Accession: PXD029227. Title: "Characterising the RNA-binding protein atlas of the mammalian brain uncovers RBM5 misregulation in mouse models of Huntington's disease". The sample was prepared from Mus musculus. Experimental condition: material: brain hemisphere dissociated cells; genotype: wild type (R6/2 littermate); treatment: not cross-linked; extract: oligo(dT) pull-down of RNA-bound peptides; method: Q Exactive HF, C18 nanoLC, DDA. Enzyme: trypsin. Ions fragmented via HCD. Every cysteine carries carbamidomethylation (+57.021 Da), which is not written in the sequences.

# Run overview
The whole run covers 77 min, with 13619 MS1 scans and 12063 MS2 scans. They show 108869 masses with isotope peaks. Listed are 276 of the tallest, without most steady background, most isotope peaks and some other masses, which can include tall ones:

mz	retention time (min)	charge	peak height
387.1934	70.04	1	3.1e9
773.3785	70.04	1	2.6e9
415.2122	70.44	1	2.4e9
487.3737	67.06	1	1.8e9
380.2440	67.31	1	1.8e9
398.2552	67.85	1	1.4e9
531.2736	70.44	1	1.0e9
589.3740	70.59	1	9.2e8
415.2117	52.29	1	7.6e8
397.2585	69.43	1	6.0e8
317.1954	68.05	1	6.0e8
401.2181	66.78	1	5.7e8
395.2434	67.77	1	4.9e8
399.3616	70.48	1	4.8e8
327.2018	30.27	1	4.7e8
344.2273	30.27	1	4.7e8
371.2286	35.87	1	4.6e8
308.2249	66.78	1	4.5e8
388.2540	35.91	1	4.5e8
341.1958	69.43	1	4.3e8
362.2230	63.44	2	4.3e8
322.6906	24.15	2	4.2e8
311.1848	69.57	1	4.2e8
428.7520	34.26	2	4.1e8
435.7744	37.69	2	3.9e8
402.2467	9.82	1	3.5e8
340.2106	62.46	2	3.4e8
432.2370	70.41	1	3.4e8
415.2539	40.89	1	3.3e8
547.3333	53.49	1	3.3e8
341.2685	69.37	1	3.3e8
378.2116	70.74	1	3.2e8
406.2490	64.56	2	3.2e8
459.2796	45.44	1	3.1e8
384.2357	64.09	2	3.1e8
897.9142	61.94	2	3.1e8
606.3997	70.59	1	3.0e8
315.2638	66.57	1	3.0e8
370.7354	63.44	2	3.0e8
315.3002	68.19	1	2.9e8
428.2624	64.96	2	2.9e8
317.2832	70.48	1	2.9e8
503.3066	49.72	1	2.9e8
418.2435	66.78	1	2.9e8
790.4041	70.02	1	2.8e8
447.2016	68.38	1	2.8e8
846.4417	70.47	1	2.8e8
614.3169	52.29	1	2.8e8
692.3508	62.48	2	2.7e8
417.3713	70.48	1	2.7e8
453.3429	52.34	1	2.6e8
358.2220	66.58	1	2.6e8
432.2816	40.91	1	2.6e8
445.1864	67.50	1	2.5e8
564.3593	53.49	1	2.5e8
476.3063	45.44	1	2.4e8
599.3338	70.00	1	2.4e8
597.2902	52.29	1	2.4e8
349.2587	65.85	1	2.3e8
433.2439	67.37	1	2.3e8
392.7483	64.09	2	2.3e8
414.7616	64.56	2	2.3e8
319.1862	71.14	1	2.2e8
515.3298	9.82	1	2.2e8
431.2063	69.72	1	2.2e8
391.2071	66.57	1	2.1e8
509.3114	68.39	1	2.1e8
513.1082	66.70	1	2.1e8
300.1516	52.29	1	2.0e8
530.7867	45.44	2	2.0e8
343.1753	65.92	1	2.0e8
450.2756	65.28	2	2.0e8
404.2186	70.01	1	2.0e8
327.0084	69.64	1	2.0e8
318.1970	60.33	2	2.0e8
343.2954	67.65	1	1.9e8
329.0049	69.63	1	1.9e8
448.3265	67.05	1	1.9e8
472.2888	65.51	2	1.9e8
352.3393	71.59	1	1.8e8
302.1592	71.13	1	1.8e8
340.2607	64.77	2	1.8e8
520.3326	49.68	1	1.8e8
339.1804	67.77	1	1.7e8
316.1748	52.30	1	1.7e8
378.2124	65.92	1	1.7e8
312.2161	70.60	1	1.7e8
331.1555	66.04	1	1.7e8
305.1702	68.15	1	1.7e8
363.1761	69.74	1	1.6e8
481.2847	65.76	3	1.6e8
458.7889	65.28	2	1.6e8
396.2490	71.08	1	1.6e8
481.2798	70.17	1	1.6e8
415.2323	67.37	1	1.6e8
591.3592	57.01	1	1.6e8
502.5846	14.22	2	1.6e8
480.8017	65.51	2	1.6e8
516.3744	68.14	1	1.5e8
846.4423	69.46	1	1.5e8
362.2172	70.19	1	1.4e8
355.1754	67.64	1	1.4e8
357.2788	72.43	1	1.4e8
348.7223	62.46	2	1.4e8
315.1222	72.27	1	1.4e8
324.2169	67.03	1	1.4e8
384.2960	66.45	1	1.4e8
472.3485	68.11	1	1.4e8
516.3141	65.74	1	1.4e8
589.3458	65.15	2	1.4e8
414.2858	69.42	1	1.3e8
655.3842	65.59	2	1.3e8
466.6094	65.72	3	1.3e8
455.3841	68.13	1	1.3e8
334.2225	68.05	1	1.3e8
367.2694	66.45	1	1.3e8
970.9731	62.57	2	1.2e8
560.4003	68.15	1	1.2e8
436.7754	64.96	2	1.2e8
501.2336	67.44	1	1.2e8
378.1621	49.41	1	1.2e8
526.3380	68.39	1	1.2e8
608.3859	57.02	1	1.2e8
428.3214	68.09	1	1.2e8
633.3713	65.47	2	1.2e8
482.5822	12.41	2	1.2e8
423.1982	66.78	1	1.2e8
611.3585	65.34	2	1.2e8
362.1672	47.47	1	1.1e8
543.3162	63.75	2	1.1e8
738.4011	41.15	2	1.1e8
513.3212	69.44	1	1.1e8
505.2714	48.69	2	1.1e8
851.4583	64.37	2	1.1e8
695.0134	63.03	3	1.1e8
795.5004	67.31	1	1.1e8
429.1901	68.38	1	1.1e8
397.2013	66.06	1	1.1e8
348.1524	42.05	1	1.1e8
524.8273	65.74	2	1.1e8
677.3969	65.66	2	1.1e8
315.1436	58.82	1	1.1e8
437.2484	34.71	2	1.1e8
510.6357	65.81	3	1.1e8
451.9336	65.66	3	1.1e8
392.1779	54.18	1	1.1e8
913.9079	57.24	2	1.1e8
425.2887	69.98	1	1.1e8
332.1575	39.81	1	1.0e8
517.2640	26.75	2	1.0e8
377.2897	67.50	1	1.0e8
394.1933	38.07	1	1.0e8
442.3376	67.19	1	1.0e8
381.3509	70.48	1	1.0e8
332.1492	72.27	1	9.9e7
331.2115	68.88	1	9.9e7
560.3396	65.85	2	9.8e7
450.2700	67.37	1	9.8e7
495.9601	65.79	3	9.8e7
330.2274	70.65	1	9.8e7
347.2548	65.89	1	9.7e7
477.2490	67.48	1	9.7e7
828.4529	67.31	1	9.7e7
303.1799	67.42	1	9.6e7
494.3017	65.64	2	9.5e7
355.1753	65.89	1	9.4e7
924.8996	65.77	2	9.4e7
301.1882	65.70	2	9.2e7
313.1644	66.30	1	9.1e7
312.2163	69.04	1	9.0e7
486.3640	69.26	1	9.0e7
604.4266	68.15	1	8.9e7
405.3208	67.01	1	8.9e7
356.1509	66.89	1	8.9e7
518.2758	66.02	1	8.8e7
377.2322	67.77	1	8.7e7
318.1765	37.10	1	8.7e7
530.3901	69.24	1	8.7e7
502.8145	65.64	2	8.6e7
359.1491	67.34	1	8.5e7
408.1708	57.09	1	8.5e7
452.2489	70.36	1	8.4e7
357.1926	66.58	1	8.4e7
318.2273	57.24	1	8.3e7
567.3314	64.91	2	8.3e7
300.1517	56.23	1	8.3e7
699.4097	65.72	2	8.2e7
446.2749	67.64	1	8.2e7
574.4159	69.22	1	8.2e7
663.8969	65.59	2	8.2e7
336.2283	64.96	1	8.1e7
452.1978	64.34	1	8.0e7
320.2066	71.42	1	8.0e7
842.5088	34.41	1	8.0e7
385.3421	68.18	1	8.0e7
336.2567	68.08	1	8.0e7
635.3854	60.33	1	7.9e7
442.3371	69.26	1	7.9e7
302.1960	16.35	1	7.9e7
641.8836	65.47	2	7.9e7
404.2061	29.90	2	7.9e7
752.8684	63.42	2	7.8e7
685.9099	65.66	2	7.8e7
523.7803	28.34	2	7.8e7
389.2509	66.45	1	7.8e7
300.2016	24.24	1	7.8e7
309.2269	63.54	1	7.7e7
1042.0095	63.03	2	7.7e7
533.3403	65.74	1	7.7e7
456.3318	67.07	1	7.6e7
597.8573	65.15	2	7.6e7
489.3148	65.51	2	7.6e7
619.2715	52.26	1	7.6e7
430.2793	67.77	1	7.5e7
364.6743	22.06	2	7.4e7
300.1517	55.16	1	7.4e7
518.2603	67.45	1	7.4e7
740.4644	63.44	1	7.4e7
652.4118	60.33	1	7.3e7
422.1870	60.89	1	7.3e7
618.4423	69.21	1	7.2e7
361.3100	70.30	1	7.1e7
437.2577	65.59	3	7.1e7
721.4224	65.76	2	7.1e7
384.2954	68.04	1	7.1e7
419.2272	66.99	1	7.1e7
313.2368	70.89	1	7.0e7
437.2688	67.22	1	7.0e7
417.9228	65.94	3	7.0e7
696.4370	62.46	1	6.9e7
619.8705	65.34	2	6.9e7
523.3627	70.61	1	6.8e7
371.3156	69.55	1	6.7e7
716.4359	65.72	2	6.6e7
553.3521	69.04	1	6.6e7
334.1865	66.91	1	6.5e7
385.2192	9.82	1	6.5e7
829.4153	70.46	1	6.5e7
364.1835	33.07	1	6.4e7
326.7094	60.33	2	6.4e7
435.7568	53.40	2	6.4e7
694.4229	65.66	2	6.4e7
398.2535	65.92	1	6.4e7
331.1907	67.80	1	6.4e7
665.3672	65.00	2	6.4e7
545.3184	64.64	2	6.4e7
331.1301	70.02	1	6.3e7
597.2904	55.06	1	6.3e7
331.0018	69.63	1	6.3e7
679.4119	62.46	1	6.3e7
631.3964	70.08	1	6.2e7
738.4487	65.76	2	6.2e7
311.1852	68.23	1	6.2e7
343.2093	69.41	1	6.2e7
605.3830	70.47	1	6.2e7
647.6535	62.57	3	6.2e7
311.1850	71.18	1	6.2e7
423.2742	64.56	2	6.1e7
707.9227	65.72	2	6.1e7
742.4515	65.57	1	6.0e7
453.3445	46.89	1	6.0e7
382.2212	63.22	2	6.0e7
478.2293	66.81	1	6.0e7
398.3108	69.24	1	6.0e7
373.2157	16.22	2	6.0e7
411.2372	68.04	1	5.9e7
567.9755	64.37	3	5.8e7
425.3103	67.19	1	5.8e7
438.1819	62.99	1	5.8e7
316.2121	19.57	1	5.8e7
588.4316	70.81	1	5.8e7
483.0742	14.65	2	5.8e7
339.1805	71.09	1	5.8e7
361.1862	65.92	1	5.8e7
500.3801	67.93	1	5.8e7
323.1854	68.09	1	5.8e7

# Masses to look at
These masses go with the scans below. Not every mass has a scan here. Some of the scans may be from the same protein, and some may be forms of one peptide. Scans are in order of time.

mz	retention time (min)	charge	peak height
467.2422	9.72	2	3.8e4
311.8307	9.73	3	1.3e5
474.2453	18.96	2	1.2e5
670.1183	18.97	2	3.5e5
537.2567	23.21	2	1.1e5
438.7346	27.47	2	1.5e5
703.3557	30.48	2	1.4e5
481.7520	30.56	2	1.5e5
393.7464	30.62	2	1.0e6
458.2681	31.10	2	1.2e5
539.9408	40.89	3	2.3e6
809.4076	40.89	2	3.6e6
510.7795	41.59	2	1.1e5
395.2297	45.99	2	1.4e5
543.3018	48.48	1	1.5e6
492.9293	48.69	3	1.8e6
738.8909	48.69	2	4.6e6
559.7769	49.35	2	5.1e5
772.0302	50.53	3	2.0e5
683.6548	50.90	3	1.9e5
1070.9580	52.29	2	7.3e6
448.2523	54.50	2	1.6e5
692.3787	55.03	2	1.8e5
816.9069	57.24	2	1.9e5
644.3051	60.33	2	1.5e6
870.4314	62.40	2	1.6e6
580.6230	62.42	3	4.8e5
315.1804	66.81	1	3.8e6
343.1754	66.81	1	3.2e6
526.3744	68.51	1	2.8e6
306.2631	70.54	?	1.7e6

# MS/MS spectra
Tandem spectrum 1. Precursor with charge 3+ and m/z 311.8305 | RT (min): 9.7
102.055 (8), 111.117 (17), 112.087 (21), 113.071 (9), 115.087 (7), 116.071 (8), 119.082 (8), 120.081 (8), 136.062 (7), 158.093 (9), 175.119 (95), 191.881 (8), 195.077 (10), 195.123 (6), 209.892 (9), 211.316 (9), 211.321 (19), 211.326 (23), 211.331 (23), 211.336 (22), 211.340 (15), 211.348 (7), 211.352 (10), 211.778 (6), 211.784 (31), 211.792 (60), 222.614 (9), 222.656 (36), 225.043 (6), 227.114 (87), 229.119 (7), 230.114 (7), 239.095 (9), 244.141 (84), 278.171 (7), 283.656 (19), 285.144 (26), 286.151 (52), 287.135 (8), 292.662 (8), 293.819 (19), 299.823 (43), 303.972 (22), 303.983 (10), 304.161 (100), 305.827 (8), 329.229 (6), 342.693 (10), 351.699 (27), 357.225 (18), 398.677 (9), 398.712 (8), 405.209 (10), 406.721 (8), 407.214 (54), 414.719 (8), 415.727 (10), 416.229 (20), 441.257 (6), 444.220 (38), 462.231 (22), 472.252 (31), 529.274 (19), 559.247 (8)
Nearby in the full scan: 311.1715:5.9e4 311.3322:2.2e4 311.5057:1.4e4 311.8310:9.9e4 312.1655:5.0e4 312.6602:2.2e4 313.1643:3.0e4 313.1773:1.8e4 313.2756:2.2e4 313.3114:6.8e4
Assignments:
- 304.16: y2
- 175.12: y1
- 227.11: b2-17
- 244.14: b2
- 286.15: y2-18
- 444.22: y4-18
- 472.25: b4
- 462.23: y4
- 112.09: imm. R-17
- 529.27: b5
- 357.23: b3
- 405.21: y3
- 222.61: y4-18^2+
- 158.09: y1-17
- 559.25: y5-18
- 414.72: y7-18^2+
- 305.83: p-18^3+
- 287.14: y2-17
- 102.06: imm. E
- 229.12: LD internal
- 329.23: a3
Assignment: SRLDGTER
Probability: 99%
From: Prolow-density lipoprotein receptor-related protein 1 (Lrp1, Q91ZX7)

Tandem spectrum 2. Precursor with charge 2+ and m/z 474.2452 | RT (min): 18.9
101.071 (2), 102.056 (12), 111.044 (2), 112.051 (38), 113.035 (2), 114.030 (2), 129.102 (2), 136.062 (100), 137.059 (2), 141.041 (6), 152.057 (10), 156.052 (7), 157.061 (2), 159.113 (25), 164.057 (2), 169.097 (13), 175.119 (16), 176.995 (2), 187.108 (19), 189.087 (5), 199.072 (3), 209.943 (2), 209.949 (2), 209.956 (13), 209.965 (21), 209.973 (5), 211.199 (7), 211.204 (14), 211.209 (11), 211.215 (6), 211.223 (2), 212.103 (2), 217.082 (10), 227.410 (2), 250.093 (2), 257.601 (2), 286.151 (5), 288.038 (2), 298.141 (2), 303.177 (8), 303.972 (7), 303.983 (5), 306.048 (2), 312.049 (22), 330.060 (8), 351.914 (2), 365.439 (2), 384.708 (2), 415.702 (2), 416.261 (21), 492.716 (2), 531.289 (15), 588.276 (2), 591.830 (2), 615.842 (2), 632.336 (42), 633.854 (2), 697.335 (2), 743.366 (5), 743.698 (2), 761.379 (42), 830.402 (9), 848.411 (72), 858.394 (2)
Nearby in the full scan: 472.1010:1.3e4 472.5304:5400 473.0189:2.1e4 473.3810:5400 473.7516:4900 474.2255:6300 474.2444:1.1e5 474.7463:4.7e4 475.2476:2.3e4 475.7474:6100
Assignments:
- 848.41: y7
- 632.34: y5
- 761.38: y6
- 159.11: a2
- 416.26: y3
- 187.11: b2
- 175.12: y1
- 531.29: y4
- 169.10: b2-18
- 102.06: imm. E
- 217.08: SE internal
- 830.40: y7-18
- 303.18: y2
- 189.09: SE-28 internal
- 286.15: y2-17
- 743.37: y6-18
- 199.07: SE-18 internal
- 415.70: y7-18^2+
- 101.07: imm. Q
- 298.14: b3-18
Assignment: VSETDIQR
Probability: 99%
From: Neuroendocrine protein 7B2 (Scg5, P12961)

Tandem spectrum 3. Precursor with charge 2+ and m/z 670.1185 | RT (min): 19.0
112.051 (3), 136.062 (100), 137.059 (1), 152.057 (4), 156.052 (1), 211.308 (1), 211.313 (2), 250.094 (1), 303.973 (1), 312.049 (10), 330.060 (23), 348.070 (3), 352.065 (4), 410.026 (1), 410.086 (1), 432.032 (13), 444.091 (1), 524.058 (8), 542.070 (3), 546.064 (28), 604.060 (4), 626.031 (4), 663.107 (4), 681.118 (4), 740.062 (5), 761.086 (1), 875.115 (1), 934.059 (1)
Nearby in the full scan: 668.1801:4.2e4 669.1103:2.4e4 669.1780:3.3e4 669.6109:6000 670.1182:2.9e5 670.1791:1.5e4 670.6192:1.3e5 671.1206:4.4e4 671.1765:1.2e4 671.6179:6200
Assignments: no assignments
Assignment: no confident match

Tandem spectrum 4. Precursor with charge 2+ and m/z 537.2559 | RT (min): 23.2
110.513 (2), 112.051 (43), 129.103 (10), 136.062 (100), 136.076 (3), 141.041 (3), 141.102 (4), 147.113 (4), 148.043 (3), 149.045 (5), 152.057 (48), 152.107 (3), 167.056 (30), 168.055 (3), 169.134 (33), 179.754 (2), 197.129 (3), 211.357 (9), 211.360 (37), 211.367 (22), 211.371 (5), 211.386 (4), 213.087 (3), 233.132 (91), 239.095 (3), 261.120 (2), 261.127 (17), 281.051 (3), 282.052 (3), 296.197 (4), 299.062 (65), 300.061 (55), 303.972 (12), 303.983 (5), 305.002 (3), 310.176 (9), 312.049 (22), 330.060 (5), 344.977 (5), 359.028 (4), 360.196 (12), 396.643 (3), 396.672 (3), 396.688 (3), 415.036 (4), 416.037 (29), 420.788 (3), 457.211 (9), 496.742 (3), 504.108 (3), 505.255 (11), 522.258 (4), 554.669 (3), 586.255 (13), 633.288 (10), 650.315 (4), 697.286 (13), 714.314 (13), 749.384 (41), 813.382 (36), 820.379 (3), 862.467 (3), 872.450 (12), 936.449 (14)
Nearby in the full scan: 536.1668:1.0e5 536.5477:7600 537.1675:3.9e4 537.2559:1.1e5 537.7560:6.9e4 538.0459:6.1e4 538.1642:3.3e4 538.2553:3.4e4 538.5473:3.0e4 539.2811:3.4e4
Assignments:
- 233.13: a2
- 749.38: y6-64
- 813.38: y6
- 261.13: b2
- 714.31: y5
- 697.29: y5-17
- 586.26: y4
- 360.20: b3
- 505.26: p-64^2+
- 129.10: y1-18
- 457.21: y3
- 310.18: y2
- 522.26: y4-64
- 147.11: y1
- 296.20: b3-64
- 650.32: y5-64
- 197.13: b2-64
- 862.47: y7-64
- 136.08: imm. Y
Assignment: M[Oxidation]IVQEM[Oxidation]YK
Probability: 99%
From: NCK-interacting protein with SH3 domain (Nckipsd, Q9ESJ4)

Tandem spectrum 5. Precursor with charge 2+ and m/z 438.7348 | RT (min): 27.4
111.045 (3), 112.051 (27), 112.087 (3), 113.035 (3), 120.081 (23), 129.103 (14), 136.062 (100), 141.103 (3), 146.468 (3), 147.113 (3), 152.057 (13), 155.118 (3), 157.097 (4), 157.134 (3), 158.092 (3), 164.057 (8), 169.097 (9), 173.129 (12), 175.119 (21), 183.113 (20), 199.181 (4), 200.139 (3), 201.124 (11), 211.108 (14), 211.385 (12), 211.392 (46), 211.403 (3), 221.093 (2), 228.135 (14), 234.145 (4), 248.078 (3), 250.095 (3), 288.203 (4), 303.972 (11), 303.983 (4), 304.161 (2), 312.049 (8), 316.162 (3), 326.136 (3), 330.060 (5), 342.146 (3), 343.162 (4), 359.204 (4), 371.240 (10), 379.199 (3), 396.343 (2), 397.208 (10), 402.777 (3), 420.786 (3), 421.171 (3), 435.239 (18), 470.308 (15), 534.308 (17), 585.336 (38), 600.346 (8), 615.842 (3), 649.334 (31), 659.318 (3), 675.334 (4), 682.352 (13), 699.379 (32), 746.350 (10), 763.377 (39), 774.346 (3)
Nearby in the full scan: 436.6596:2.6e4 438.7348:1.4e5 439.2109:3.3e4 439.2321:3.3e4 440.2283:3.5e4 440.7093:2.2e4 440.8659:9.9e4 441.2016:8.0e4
Assignments:
- 763.38: y6
- 585.34: y5-64
- 699.38: y6-64
- 649.33: y5
- 175.12: y1
- 435.24: y3
- 534.31: y4
- 470.31: y4-64
- 211.11: b2-17
- 228.14: b2
- 746.35: y6-17
- 371.24: y3-64
- 343.16: b3
- 288.20: y2
- 200.14: a2
- 158.09: y1-17
- 326.14: b3-17
- 112.09: imm. R-17
- 316.16: y5-18^2+
Assignment: LNDVM[Oxidation]LR
Probability: 99%
From: Glutamate receptor ionotropic, delta-1 (Grid1, Q61627)

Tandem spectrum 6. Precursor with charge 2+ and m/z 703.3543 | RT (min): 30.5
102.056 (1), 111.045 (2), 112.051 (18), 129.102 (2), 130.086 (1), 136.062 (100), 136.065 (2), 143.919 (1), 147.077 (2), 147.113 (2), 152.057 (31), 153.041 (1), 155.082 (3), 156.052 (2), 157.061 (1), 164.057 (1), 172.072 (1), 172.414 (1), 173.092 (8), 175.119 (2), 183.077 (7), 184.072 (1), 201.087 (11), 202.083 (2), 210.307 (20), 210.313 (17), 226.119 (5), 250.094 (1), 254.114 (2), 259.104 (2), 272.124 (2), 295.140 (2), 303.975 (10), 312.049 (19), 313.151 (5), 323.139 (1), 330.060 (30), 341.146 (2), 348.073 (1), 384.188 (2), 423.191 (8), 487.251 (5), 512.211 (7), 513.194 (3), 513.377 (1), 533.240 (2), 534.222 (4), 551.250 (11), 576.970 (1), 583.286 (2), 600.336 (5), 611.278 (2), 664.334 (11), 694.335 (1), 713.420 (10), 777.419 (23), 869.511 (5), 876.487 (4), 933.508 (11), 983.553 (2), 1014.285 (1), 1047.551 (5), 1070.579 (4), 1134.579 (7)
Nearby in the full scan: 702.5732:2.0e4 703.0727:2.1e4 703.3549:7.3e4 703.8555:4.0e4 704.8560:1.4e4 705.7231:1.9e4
Assignments:
- 777.42: y6
- 551.25: y4
- 664.33: y5
- 201.09: b2
- 933.51: y8
- 713.42: y6-64
- 173.09: a2
- 423.19: y3
- 512.21: b6-18
- 183.08: b2-18
- 1134.58: y10
- 869.51: y8-64
- 1047.55: y9
- 600.34: y5-64
- 487.25: y4-64
- 1070.58: y10-64
- 876.49: y7
- 534.22: y4-17
- 513.19: b6-17
- 129.10: y1-18
- 611.28: b7-18
- 983.55: y9-64
- 254.11: b3-18
- 147.11: y1
- 533.24: y4-18
- 272.12: b3
- 259.10: SNG internal
- 341.15: b4-18
- 130.09: y1-17
- 102.06: a1
Assignment: EAASNGVLIQM[Oxidation]EK
Probability: 99%
From: Cerebellin-1 (Cbln1, Q9R171)

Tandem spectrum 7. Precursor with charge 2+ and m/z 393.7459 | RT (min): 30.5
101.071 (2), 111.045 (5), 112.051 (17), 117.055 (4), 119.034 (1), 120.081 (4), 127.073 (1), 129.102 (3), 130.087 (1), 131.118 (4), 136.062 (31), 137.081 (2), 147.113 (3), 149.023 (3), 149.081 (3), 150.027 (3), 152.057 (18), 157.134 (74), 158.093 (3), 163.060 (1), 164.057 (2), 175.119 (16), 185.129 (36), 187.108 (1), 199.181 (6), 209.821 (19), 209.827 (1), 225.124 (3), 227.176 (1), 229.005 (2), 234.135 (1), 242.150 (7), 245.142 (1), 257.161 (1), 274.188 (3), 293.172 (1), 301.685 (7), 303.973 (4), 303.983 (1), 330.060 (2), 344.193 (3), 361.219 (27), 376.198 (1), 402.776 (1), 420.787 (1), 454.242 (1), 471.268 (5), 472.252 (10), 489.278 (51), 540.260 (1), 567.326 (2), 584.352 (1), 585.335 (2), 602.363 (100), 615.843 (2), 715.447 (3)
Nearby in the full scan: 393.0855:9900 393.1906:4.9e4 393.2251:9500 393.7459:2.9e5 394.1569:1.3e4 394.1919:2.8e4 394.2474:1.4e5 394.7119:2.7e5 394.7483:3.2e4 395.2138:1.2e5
Assignments:
- 602.36: y5
- 157.13: a2
- 489.28: y4
- 185.13: b2
- 361.22: y3
- 175.12: y1
- 472.25: y4-17
- 301.69: y5^2+
- 242.15: LQ internal
- 199.18: LL-28 internal
- 471.27: y4-18
- 274.19: y2
- 344.19: y3-17
- 715.45: y6
- 158.09: y1-17
- 585.34: y5-17
- 101.07: imm. Q
- 227.18: LL internal
- 187.11: SV internal
- 245.14: y4^2+
- 257.16: y2-17
- 584.35: y5-18
- 293.17: y5-17^2+
Assignment: ALLQSVR
Probability: 99%
From: G protein-regulated inducer of neurite outgrowth 1 (Gprin1, Q3UNH4)

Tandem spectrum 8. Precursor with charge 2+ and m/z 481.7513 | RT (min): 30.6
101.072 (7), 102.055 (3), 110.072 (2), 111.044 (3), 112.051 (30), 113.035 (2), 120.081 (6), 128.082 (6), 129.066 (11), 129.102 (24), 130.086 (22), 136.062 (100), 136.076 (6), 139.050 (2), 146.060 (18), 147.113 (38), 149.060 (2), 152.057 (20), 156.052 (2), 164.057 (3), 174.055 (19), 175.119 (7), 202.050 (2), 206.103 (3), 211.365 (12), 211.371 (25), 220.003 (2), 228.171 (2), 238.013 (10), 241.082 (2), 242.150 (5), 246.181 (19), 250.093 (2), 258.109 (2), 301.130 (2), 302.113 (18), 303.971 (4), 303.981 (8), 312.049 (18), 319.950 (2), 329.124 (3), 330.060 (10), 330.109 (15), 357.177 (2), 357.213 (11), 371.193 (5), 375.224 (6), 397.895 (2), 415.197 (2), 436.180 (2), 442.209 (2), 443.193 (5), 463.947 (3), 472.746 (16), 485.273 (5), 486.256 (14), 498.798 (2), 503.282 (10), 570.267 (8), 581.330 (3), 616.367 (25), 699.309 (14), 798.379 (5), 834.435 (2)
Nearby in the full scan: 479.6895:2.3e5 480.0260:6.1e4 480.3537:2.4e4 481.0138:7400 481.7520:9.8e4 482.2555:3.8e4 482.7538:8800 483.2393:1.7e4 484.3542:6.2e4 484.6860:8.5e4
Assignments:
- 147.11: y1
- 616.37: y5
- 129.10: y1-18
- 130.09: y1-17
- 246.18: y2
- 472.75: p-18^2+
- 330.11: b2-17
- 699.31: b5-18
- 486.26: y4-17
- 357.21: y3-18
- 503.28: y4
- 570.27: b4-18
- 101.07: a1
- 375.22: y3
- 443.19: b3-17
- 485.27: y4-18
- 371.19: LQE internal
- 798.38: b6-18
- 102.06: imm. E
- 329.12: b2-18
- 442.21: b3-18
- 834.44: y6
- 357.18: QEV internal
- 228.17: y2-18
Assignment: QW[Dioxidation]LQEVK
Probability: 90%
From: Aspartate aminotransferase, mitochondrial (Got2, P05202)

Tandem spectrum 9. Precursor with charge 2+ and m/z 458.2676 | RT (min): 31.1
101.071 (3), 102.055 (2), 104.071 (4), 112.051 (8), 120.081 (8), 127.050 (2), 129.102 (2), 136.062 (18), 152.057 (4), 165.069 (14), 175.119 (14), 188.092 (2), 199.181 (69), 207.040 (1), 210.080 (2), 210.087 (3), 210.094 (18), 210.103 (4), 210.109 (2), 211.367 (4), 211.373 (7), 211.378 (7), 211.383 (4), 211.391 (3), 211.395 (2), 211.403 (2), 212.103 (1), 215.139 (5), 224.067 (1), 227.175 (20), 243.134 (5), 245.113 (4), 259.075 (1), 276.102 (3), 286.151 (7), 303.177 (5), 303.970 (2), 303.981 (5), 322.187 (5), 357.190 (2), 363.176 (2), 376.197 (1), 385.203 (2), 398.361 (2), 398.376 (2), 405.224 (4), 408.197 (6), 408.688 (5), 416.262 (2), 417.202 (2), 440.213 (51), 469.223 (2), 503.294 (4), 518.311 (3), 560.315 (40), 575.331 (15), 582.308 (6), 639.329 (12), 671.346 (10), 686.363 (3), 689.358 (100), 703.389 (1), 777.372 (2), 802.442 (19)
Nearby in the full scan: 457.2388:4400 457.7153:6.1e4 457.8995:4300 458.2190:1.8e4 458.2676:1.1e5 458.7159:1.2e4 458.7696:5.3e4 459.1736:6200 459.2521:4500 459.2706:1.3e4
Assignments:
- 689.36: y6
- 199.18: a2
- 560.32: y5
- 227.18: b2
- 802.44: y7
- 175.12: y1
- 671.35: y6-18
- 286.15: y2-17
- 303.18: y2
- 243.13: LE internal
- 215.14: LE-28 internal
- 503.29: y4
- 101.07: imm. Q
- 102.06: imm. E
- 416.26: y3
Assignment: LLEGSLQR
Probability: 99%
From: DnaJ homolog subfamily C member 16 (Dnajc16, Q80TN4)

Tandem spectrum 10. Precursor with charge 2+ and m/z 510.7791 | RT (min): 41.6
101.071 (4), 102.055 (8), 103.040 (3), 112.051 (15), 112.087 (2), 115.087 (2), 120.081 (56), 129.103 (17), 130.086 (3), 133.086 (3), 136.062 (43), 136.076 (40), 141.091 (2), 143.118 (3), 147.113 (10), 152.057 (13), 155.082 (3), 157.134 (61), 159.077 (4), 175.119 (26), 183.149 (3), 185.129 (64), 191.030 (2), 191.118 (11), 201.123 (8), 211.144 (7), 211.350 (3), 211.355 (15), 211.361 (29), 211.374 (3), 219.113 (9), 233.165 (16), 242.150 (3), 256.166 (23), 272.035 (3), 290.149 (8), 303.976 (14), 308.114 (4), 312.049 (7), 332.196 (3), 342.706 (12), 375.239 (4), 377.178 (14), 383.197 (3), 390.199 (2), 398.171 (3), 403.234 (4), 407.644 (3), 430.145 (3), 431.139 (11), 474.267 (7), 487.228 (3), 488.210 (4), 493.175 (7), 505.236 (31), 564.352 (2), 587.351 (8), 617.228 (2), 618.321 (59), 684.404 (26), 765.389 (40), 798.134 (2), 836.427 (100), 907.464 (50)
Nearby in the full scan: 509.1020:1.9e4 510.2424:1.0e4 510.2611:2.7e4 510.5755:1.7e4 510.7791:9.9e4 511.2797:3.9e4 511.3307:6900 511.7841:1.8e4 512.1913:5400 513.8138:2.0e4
Assignments:
- 836.43: y7
- 185.13: b2
- 157.13: a2
- 618.32: y5
- 120.08: imm. F
- 907.46: y8
- 765.39: y6
- 505.24: y4
- 175.12: y1
- 256.17: b3
- 377.18: y3
- 191.12: AF-28 internal
- 219.11: AF internal
- 290.15: y2
- 375.24: a4
- 403.23: b4
- 488.21: y4-17
- 101.07: imm. Q
- 332.20: AFL internal
- 487.23: y4-18
- 242.15: LQ internal
- 383.20: y6^2+
- 112.09: imm. R-17
Assignment: IAAFLQSDR
Probability: 99%
From: Glutathione S-transferase Mu 5 (Gstm5, P48774)

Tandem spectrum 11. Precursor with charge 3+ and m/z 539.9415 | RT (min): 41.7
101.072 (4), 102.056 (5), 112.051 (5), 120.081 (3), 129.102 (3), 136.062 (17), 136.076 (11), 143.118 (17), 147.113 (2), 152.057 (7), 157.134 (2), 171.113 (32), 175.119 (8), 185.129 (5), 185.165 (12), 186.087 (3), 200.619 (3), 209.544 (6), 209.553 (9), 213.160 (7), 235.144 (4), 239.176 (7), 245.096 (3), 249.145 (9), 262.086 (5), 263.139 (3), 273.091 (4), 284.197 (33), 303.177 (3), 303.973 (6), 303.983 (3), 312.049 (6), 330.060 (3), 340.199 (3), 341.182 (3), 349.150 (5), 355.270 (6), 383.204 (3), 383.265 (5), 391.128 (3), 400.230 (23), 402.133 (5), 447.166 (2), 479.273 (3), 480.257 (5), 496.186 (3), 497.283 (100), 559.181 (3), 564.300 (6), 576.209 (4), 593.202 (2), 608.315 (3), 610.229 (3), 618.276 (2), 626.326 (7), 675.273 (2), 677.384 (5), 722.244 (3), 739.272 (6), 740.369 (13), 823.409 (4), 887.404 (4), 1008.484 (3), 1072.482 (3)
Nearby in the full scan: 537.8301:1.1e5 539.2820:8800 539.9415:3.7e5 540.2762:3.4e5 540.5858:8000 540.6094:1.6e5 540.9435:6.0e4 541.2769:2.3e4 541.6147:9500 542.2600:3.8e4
Assignments:
- 497.28: y5
- 284.20: b3
- 171.11: b2
- 400.23: y4
- 143.12: a2
- 740.37: y7
- 185.17: LV-28 internal
- 136.08: imm. Y
- 249.15: y5^2+
- 175.12: y1
- 213.16: LV internal
- 626.33: y6
- 355.27: a4
- 383.27: b4
- 102.06: imm. E
- 262.09: M[Oxidation]N internal
- 349.15: YGQ internal
- 480.26: y5-17
- 185.13: AL internal
- 101.07: imm. Q
- 823.41: y8-64
- 887.40: y8
- 235.14: VY-28 internal
- 391.13: M[Oxidation]NE internal
- 186.09: GQ internal
- 383.20: y4-17
- 608.32: y6-18
- 1008.48: y10-64
- 263.14: VY internal
- 496.19: YGQM[Oxidation] internal
- 1072.48: y10
- 303.18: y3
- 200.62: y4^2+
- 157.13: AL-28 internal
- 618.28: y11^2+
- 447.17: GQM[Oxidation]N internal
Assignment: VALVYGQM[Oxidation]NEPPGAR
Probability: 99%
From: ATP synthase F(1) complex catalytic subunit beta, mitochondrial (Atp5f1b, P56480)

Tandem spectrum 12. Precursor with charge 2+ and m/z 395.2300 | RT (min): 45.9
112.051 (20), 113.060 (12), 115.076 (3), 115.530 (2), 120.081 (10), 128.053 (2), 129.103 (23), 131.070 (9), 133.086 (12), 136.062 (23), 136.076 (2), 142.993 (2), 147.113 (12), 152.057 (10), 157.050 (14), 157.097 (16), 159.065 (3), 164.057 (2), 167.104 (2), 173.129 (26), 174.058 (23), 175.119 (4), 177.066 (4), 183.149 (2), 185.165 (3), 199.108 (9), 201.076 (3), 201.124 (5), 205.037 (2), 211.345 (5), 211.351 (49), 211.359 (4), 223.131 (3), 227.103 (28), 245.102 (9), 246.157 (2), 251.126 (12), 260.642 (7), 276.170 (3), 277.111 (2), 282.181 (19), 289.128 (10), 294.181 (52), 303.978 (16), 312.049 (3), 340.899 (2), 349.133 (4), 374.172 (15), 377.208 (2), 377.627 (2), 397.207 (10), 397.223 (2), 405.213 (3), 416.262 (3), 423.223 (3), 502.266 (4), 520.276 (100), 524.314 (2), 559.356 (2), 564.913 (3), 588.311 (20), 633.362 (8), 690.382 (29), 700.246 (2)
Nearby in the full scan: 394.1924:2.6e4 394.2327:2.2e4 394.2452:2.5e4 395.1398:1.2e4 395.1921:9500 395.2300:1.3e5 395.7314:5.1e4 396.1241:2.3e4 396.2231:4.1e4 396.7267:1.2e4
Assignments:
- 520.28: y4
- 294.18: y2
- 690.38: y6
- 129.10: a2
- 157.10: b2
- 374.17: PEF internal
- 147.11: y1
- 397.21: GIPE internal
- 120.08: imm. F
- 633.36: y5
- 260.64: y4^2+
- 502.27: y4-18
- 276.17: y2-18
- 423.22: y3
- 405.21: y3-18
Assignment: VGIPEFK
Probability: 99%
From: Carboxypeptidase M (Cpm, Q80V42)

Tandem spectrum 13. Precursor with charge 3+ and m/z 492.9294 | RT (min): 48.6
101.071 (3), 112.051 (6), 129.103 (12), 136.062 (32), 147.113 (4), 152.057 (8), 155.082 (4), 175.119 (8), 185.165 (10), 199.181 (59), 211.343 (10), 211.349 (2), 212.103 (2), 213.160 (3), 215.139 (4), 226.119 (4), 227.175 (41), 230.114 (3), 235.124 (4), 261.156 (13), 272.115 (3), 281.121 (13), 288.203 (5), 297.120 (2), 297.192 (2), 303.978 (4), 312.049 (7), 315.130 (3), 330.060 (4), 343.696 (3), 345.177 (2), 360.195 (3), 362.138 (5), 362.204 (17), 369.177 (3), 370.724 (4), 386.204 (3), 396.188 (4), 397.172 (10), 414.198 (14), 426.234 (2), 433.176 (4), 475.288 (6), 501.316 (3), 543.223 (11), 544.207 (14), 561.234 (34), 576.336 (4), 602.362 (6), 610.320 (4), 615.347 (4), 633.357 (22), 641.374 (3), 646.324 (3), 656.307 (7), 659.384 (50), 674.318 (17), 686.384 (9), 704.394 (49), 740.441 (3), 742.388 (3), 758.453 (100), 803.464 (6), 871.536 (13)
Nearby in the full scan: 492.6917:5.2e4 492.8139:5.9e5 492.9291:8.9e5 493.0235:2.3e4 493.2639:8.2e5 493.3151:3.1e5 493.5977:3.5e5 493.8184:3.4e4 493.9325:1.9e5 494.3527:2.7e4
Assignments:
- 704.39: y7
- 561.23: b5
- 633.36: y6
- 362.20: y3
- 674.32: b6
- 414.20: b4
- 544.21: b5-17
- 261.16: y2
- 129.10: y1-18
- 543.22: b5-18
- 397.17: b4-17
- 686.38: y7-18
- 656.31: b6-18
- 803.46: y8
- 475.29: y4
- 362.14: DVM[Oxidation] internal
- 615.35: y6-18
- 576.34: y5
- 433.18: ADVM[Oxidation] internal
- 147.11: y1
- 610.32: b6-64
- 396.19: b4-18
- 343.70: y7-18^2+
- 101.07: a1
- 646.32: a6
- 230.11: AGT internal
- 360.20: VM[Oxidation]I internal
- 386.20: a4
- 315.13: b3
- 297.12: b3-18
- 345.18: y3-17
- 212.10: AGT-18 internal
Assignment: QADVM[Oxidation]IVAGTLTNK
Probability: 99%
From: NADH dehydrogenase [ubiquinone] iron-sulfur protein 7, mitochondrial (Ndufs7, Q9DC70)

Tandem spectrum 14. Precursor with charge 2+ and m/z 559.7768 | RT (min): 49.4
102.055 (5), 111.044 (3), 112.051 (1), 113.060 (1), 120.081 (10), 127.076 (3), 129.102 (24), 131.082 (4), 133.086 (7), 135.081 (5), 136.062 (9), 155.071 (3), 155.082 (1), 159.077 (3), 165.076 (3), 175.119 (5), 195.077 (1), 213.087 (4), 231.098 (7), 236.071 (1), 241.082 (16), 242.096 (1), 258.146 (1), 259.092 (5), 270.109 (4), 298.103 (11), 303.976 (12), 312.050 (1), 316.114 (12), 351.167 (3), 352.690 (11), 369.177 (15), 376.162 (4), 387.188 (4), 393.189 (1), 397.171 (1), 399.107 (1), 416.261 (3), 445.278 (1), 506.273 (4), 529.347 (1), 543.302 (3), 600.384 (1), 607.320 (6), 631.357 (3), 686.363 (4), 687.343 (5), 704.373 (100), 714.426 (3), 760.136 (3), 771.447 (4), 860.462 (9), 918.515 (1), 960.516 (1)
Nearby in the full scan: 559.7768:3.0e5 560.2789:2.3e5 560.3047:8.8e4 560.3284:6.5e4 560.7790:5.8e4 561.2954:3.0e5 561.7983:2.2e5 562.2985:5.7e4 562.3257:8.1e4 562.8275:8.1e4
Assignments:
- 704.37: y5
- 241.08: b2-18
- 316.11: b3
- 352.69: y5^2+
- 298.10: b3-18
- 860.46: y7
- 231.10: a2
- 607.32: y4
- 175.12: y1
- 259.09: b2
- 102.06: a1
- 687.34: y5-17
- 686.36: y5-18
- 376.16: y2-17
- 506.27: y3
- 393.19: y2
- 397.17: b4-18
Assignment: EEGVPTLW[Dioxidation]R
Probability: 90%
From: Mitochondrial 2-oxoglutarate/malate carrier protein (Slc25a11, Q9CR62)

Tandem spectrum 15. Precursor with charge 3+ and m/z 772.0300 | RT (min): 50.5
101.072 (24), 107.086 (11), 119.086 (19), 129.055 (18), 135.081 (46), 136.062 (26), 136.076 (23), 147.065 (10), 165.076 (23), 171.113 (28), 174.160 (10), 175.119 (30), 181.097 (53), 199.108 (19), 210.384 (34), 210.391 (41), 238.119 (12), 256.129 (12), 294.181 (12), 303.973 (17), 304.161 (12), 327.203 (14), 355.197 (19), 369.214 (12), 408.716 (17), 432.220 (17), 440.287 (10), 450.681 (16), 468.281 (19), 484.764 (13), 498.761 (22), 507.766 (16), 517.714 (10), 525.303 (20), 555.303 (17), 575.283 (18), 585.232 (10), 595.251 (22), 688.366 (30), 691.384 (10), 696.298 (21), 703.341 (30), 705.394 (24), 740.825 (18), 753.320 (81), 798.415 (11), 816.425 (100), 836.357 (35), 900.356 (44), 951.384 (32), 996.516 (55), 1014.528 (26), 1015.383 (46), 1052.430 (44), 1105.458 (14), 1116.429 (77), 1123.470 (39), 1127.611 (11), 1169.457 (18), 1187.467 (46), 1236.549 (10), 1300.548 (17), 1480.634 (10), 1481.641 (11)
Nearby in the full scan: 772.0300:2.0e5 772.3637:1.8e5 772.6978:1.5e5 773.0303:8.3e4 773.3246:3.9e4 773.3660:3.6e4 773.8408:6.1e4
Assignments:
- 816.43: b8
- 753.32: y6
- 1116.43: y9
- 996.52: b10-18
- 181.10: PT-18 internal
- 1187.47: y10
- 1015.38: y8
- 1052.43: y9-64
- 900.36: y7
- 1123.47: y10-64
- 836.36: y7-64
- 951.38: y8-64
- 175.12: y1
- 688.37: b7
- 171.11: AV internal
- 1014.53: b10
- 101.07: imm. Q
- 136.08: imm. Y
- 595.25: y4
- 696.30: y5
- 525.30: b6
- 199.11: PT internal
- 468.28: b5
- 355.20: PSAV internal
- 575.28: PSAVGY internal
- 1169.46: y10-18
- 740.83: y13-18^2+
- 1300.55: y11
- 432.22: y3
- 450.68: y7^2+
- 369.21: b4
- 256.13: PSA internal
- 238.12: PSA-18 internal
- 304.16: y2
- 1481.64: y13-18 M+1
- 798.42: b8-18
- 1127.61: b11
- 1236.55: y11-64
- 440.29: a5
- 1480.63: y13-18
- 585.23: y10-18^2+
Assignment: IPSAVGYQPTLATDM[Oxidation]GTM[Dioxidation]QER
Probability: 90%
From: ATP synthase F(1) complex catalytic subunit beta, mitochondrial (Atp5f1b, P56480)

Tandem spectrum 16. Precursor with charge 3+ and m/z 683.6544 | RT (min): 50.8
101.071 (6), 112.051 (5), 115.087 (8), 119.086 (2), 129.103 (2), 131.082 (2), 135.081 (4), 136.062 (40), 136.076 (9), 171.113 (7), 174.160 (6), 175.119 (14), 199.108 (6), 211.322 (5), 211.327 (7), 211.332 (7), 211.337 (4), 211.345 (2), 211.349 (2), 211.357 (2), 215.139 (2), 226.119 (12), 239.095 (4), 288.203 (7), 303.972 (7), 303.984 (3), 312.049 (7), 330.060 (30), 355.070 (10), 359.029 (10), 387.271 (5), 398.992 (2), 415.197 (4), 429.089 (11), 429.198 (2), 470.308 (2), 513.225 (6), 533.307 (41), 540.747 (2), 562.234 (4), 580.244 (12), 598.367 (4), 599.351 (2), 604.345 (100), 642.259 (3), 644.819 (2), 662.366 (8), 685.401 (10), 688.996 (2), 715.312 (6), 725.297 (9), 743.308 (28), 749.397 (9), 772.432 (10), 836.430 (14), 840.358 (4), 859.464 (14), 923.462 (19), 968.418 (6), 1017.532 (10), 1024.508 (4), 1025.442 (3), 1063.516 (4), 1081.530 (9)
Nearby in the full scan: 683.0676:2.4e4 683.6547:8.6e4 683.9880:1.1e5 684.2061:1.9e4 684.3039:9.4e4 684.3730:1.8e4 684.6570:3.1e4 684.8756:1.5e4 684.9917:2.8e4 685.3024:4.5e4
Assignments:
- 743.31: b6
- 923.46: y8
- 175.12: y1
- 836.43: y7
- 859.46: y8-64
- 580.24: b5
- 685.40: y6-64
- 772.43: y7-64
- 1017.53: y10-64
- 749.40: y6
- 725.30: b6-18
- 1081.53: y10
- 136.08: imm. Y
- 662.37: y5
- 288.20: y2
- 171.11: a2
- 968.42: b8
- 199.11: b2
- 715.31: a6
- 101.07: imm. Q
- 387.27: y3
- 598.37: y5-64
- 562.23: b5-18
- 1063.52: y10-18
- 1024.51: y9
- 415.20: b4-18
- 840.36: b7
- 642.26: PSFM[Oxidation]Y internal
- 1025.44: b9
- 644.82: y12-18^2+
- 470.31: y4-64
Assignment: TPSFM[Oxidation]YPQGTSSSQM[Oxidation]VLR
Probability: 99%
From: Neurofascin (Nfasc, Q810U3)

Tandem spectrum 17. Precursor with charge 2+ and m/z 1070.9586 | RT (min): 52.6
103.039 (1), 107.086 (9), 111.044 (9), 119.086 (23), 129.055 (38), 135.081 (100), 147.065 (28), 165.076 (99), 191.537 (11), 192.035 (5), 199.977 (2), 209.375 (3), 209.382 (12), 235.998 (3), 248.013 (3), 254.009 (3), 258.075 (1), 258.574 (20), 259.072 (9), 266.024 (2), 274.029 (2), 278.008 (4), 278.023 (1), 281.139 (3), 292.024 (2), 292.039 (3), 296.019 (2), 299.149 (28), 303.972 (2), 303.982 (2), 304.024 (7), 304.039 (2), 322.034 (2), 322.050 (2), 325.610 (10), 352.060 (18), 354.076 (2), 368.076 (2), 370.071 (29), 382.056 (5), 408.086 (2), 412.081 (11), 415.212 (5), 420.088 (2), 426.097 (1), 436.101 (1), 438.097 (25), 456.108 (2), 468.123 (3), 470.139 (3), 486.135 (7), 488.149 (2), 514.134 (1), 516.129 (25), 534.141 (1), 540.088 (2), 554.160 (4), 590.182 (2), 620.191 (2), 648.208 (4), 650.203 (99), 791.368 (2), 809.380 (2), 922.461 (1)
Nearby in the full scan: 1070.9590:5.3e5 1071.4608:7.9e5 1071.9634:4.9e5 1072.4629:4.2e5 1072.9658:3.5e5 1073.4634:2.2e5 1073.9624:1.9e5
Assignments: no assignments
Assignment: unidentified

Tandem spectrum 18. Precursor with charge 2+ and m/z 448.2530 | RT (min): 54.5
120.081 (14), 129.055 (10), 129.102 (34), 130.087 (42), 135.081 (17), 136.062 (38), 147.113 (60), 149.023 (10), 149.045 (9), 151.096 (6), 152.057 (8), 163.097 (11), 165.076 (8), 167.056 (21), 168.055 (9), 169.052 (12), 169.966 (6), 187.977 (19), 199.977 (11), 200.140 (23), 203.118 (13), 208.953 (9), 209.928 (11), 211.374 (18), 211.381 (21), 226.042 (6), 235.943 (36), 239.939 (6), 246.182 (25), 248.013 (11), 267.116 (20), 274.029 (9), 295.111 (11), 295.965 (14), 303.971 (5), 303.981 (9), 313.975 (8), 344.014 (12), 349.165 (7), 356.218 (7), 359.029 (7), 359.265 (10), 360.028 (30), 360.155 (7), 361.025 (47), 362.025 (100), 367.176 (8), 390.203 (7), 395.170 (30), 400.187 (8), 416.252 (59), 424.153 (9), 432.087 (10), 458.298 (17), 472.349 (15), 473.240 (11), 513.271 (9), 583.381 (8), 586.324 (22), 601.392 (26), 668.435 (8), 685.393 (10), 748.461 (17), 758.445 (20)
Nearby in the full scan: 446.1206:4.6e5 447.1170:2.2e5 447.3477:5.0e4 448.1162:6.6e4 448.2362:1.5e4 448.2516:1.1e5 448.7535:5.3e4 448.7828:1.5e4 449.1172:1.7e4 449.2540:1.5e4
Assignments:
- 147.11: y1
- 416.25: p-64^2+
- 130.09: y1-17
- 129.10: y1-18
- 601.39: y5
- 246.18: y2
- 586.32: b5-64
- 267.12: a2
- 748.46: y6
- 472.35: y4
- 120.08: imm. F
- 295.11: b2
- 473.24: b4-64
- 685.39: b6-64
- 359.27: y3
- 424.15: b3
- 583.38: y5-18
- 356.22: ELL internal
- 390.20: FEL internal
- 360.16: b3-64
Assignment: M[Oxidation]FELLVK
Probability: 90%
Could also be: M[Oxidation]FEILVK (10%)
From: Isoform 2 of RAB11-binding protein RELCH (Relch, Q148V7-2) (or a close relative)

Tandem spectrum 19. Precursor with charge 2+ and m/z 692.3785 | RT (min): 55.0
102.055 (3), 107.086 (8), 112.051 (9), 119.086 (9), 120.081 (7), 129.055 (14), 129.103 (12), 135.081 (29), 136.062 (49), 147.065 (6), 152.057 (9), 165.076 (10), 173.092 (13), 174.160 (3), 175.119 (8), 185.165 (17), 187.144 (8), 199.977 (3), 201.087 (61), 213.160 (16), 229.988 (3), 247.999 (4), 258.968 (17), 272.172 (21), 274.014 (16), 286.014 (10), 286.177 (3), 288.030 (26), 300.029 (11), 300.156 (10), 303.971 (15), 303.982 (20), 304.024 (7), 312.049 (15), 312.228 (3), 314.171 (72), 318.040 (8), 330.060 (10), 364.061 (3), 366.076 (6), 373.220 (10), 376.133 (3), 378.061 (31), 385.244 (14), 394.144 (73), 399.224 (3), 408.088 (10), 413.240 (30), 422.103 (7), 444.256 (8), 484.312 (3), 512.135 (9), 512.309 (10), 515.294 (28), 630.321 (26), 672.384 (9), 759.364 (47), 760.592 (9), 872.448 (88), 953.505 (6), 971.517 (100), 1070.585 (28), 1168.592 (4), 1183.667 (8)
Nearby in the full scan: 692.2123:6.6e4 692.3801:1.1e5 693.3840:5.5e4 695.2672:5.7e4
Assignments:
- 971.52: y9
- 872.45: y8
- 314.17: b3
- 201.09: b2
- 759.36: y7
- 413.24: b4
- 515.29: y5
- 1070.59: y10
- 630.32: y6
- 272.17: y2
- 185.17: LV-28 internal
- 213.16: LV internal
- 385.24: a4
- 173.09: a2
- 373.22: y3
- 512.31: b5
- 175.12: y1
- 444.26: y4
- 1183.67: y11
- 953.51: y9-18
- 286.18: a3
- 312.23: LVV internal
- 102.06: imm. E
- 484.31: a5
Assignment: AELVVIEDAATPR
Probability: 99%
From: Paralemmin-1 (Palm, Q9Z0P4)

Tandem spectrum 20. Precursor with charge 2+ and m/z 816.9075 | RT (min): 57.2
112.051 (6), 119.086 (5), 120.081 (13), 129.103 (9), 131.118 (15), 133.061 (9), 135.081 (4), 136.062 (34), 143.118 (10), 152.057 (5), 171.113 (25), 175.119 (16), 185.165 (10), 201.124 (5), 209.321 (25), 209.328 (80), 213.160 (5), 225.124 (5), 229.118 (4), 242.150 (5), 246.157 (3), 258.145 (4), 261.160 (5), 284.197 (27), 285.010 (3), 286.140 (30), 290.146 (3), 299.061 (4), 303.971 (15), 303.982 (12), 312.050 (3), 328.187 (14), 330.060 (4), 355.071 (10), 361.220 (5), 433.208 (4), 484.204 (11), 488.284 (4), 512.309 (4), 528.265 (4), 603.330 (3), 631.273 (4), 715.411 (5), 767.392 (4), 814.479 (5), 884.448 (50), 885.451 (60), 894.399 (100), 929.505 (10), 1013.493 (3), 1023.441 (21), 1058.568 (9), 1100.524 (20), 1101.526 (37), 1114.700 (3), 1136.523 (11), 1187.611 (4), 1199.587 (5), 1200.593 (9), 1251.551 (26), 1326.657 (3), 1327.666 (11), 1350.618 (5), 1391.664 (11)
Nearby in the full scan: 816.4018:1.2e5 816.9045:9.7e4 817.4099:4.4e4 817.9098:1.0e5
Assignments:
- 885.45: y8 M+1
- 884.45: y8
- 1101.53: y10 M+1
- 286.14: b3
- 1100.52: y10
- 175.12: y1
- 120.08: imm. F
- 1200.59: y11 M+1
- 1199.59: y11
- 433.21: b4
- 258.15: a3
- 488.28: y4
- 1013.49: y9
- 246.16: y2
Assignment: GDIFVSEPSPDLEAR via the M+1 peak
Probability: 90%
From: Tectonin beta-propeller repeat-containing protein 1 (Tecpr1, Q80VP0)

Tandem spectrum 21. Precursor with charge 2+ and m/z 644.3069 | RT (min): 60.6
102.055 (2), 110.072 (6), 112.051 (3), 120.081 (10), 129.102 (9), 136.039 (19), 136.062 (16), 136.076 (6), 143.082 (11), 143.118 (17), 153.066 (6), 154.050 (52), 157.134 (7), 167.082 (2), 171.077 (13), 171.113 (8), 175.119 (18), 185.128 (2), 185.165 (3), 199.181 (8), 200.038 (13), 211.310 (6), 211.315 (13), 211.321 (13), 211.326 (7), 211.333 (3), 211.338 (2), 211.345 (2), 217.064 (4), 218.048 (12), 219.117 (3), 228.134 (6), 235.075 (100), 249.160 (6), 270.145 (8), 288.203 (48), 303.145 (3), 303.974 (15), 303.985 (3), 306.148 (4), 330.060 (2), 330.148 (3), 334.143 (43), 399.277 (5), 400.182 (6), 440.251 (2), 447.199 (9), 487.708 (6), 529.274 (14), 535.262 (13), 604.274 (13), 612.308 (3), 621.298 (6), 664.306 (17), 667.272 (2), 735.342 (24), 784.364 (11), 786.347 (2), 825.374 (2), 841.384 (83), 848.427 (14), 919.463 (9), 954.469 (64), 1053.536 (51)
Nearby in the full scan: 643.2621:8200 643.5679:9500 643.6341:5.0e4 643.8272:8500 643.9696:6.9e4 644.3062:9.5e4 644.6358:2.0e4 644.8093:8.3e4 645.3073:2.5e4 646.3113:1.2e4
Assignments:
- 235.08: b2
- 841.38: y6
- 954.47: y7
- 1053.54: y8
- 288.20: y2
- 334.14: b3
- 175.12: y1
- 143.12: LG-28 internal
- 604.27: y4-17
- 171.08: b2-64
- 784.36: y5
- 270.15: b3-64
- 171.11: LG internal
- 621.30: y4
- 136.08: imm. Y
- 306.15: a3
- 217.06: b2-18
- 612.31: p-64^2+
- 440.25: b5-64
Assignment: SM[Oxidation]VLGYW[Dioxidation]DIR
Probability: 90%
From: Glutathione S-transferase Mu 5 (Gstm5, P48774)

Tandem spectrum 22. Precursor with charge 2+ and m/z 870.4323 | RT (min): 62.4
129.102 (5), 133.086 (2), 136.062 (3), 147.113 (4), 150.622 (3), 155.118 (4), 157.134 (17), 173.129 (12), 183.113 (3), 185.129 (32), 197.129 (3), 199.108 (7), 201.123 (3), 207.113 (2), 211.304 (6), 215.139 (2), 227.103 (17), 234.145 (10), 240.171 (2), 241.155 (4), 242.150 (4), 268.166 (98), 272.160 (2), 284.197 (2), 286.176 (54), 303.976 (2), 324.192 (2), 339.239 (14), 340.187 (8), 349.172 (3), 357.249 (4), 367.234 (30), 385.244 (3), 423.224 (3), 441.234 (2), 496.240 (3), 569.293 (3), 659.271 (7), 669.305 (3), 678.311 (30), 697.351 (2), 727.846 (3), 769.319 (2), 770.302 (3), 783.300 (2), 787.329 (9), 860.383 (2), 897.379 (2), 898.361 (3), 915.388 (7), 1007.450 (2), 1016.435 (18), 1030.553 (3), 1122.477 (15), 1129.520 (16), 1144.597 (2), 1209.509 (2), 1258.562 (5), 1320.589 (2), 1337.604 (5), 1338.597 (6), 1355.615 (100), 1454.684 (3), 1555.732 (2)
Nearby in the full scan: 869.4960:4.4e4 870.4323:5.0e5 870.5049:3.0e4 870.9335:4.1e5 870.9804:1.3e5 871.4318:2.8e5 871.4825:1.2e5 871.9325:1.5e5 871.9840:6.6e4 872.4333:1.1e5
Assignments:
- 1355.62: y11
- 268.17: b3-18
- 286.18: b3
- 185.13: b2
- 678.31: y11^2+
- 367.23: b4-18
- 1016.44: y8
- 227.10: PE internal
- 157.13: a2
- 1129.52: y9
- 173.13: TV-28 internal
- 234.15: y2
- 787.33: y6
- 340.19: PEL internal
- 659.27: y5
- 199.11: PE-28 internal
- 915.39: y7
- 1338.60: y11-17
- 1258.56: y10
- 1337.60: y11-18
- 129.10: y1-18
- 357.25: a4
- 147.11: y1
- 669.31: y11-18^2+
- 385.24: b4
- 898.36: y7-17
- 183.11: TV-18 internal
- 496.24: y4
- 197.13: VP internal
- 770.30: y6-17
- 1454.68: y12
- 349.17: y3
- 201.12: TV internal
- 569.29: PELTQ internal
- 727.85: y12^2+
- 441.23: PELT internal
- 697.35: PELTQQ internal
- 215.14: LT internal
- 1555.73: y13
- 897.38: y7-18
- 769.32: y6-18
Assignment: ALTVPELTQQM[Dioxidation]FDSK
Probability: 90%
From: Tubulin beta-2A chain (Tubb2a, Q7TMM9) (or a close relative)

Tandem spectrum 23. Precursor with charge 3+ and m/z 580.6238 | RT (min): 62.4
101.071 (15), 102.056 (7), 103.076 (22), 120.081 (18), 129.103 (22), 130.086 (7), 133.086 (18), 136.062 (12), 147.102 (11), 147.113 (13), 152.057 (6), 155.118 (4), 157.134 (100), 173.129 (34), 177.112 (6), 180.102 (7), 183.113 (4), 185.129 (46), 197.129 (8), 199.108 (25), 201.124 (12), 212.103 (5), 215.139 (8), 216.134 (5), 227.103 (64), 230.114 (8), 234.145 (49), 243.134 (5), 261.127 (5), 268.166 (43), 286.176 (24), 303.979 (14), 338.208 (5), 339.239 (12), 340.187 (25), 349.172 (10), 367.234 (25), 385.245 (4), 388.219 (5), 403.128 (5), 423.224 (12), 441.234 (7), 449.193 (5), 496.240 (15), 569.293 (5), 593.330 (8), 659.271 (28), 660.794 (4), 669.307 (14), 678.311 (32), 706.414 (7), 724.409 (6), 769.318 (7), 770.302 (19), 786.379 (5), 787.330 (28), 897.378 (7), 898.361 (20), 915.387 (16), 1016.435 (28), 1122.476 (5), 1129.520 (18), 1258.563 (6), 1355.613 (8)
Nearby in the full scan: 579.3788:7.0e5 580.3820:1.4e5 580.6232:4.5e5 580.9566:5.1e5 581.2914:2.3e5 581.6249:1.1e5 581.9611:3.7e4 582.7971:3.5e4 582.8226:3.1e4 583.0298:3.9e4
Same neutral mass as scan 22, in a different charge state and at about the same time. The peaks in common include that scan's y5, y6, y7, y8, y9, y10, y11 and y11^2+.
Assignments:
- 157.13: a2
- 227.10: PE internal
- 234.15: y2
- 185.13: b2
- 268.17: b3-18
- 173.13: TV-28 internal
- 678.31: y11^2+
- 659.27: y5
- 1016.44: y8
- 787.33: y6
- 340.19: PEL internal
- 367.23: b4-18
- 199.11: PE-28 internal
- 286.18: b3
- 129.10: y1-18
- 898.36: y7-17
- 770.30: y6-17
- 1129.52: y9
- 120.08: imm. F
- 915.39: y7
- 496.24: y4
- 101.07: imm. Q
- 669.31: y11-18^2+
- 147.11: y1
- 201.12: TV internal
- 349.17: y3
- 230.11: TQ internal
- 215.14: LT internal
- 197.13: VP internal
- 593.33: b6-18
- 1355.61: y11
- 706.41: b7-18
- 769.32: y6-18
- 102.06: imm. E
- 130.09: y1-17
- 897.38: y7-18
- 441.23: PELT internal
- 1258.56: y10
- 243.13: EL internal
- 216.13: y2-18
- 449.19: y7-18^2+
- 212.10: TQ-18 internal
- 569.29: PELTQ internal
- 385.25: b4
- 183.11: TV-18 internal
Assignment: ALTVPELTQQM[Dioxidation]FDSK
Probability: 90%
From: Tubulin beta-2A chain (Tubb2a, Q7TMM9) (or a close relative)

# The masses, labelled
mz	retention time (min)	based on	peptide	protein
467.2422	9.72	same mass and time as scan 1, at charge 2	SRLDGTER	Lrp1
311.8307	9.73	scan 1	SRLDGTER	Lrp1
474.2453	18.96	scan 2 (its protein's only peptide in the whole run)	VSETDIQR	Scg5 (rests on one peptide)
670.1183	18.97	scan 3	no label	-
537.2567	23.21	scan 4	M[Oxidation]IVQEM[Oxidation]YK	Nckipsd
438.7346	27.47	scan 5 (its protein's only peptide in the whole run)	LNDVM[Oxidation]LR	Grid1 (rests on one peptide)
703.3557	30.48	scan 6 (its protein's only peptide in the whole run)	EAASNGVLIQM[Oxidation]EK	Cbln1 (rests on one peptide)
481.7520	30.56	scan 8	QW[Dioxidation]LQEVK	Got2
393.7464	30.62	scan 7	ALLQSVR	Gprin1
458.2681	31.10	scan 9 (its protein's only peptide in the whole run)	LLEGSLQR	Dnajc16 (rests on one peptide)
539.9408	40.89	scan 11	VALVYGQM[Oxidation]NEPPGAR	Atp5f1b
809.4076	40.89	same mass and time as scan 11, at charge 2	VALVYGQM[Oxidation]NEPPGAR	Atp5f1b
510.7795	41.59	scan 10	IAAFLQSDR	Gstm5
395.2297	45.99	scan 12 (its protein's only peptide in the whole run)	VGIPEFK	Cpm (rests on one peptide)
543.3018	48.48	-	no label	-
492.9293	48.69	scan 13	QADVM[Oxidation]IVAGTLTNK	Ndufs7
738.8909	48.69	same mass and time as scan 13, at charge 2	QADVM[Oxidation]IVAGTLTNK	Ndufs7
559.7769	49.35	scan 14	EEGVPTLW[Dioxidation]R	Slc25a11
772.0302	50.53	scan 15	IPSAVGYQPTLATDM[Oxidation]GTM[Dioxidation]QER	Atp5f1b
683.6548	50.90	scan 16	TPSFM[Oxidation]YPQGTSSSQM[Oxidation]VLR	Nfasc
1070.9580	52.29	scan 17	no label	-
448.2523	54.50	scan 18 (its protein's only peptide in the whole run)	M[Oxidation]FELLVK	Relch (or a close relative) (rests on one peptide)
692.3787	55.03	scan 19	AELVVIEDAATPR	Palm
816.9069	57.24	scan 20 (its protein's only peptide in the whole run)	GDIFVSEPSPDLEAR via the M+1 peak	Tecpr1 (rests on one peptide)
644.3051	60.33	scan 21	SM[Oxidation]VLGYW[Dioxidation]DIR	Gstm5
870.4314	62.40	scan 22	ALTVPELTQQM[Dioxidation]FDSK	Tubb2a (or a close relative)
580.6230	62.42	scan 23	ALTVPELTQQM[Dioxidation]FDSK	Tubb2a (or a close relative)
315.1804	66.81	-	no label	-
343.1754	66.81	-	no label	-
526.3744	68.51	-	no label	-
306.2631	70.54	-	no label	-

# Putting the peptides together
- Scans 10 and 21: 2 peptides of Glutathione S-transferase Mu 5 (Gstm5, P48774). These scans cover residues 5-14 and 197-205 of its 224 residues.
- Scans 11 and 15: 2 peptides of ATP synthase F(1) complex catalytic subunit beta, mitochondrial (Atp5f1b, P56480). These scans cover residues 265-279 and 325-345 of its 529 residues.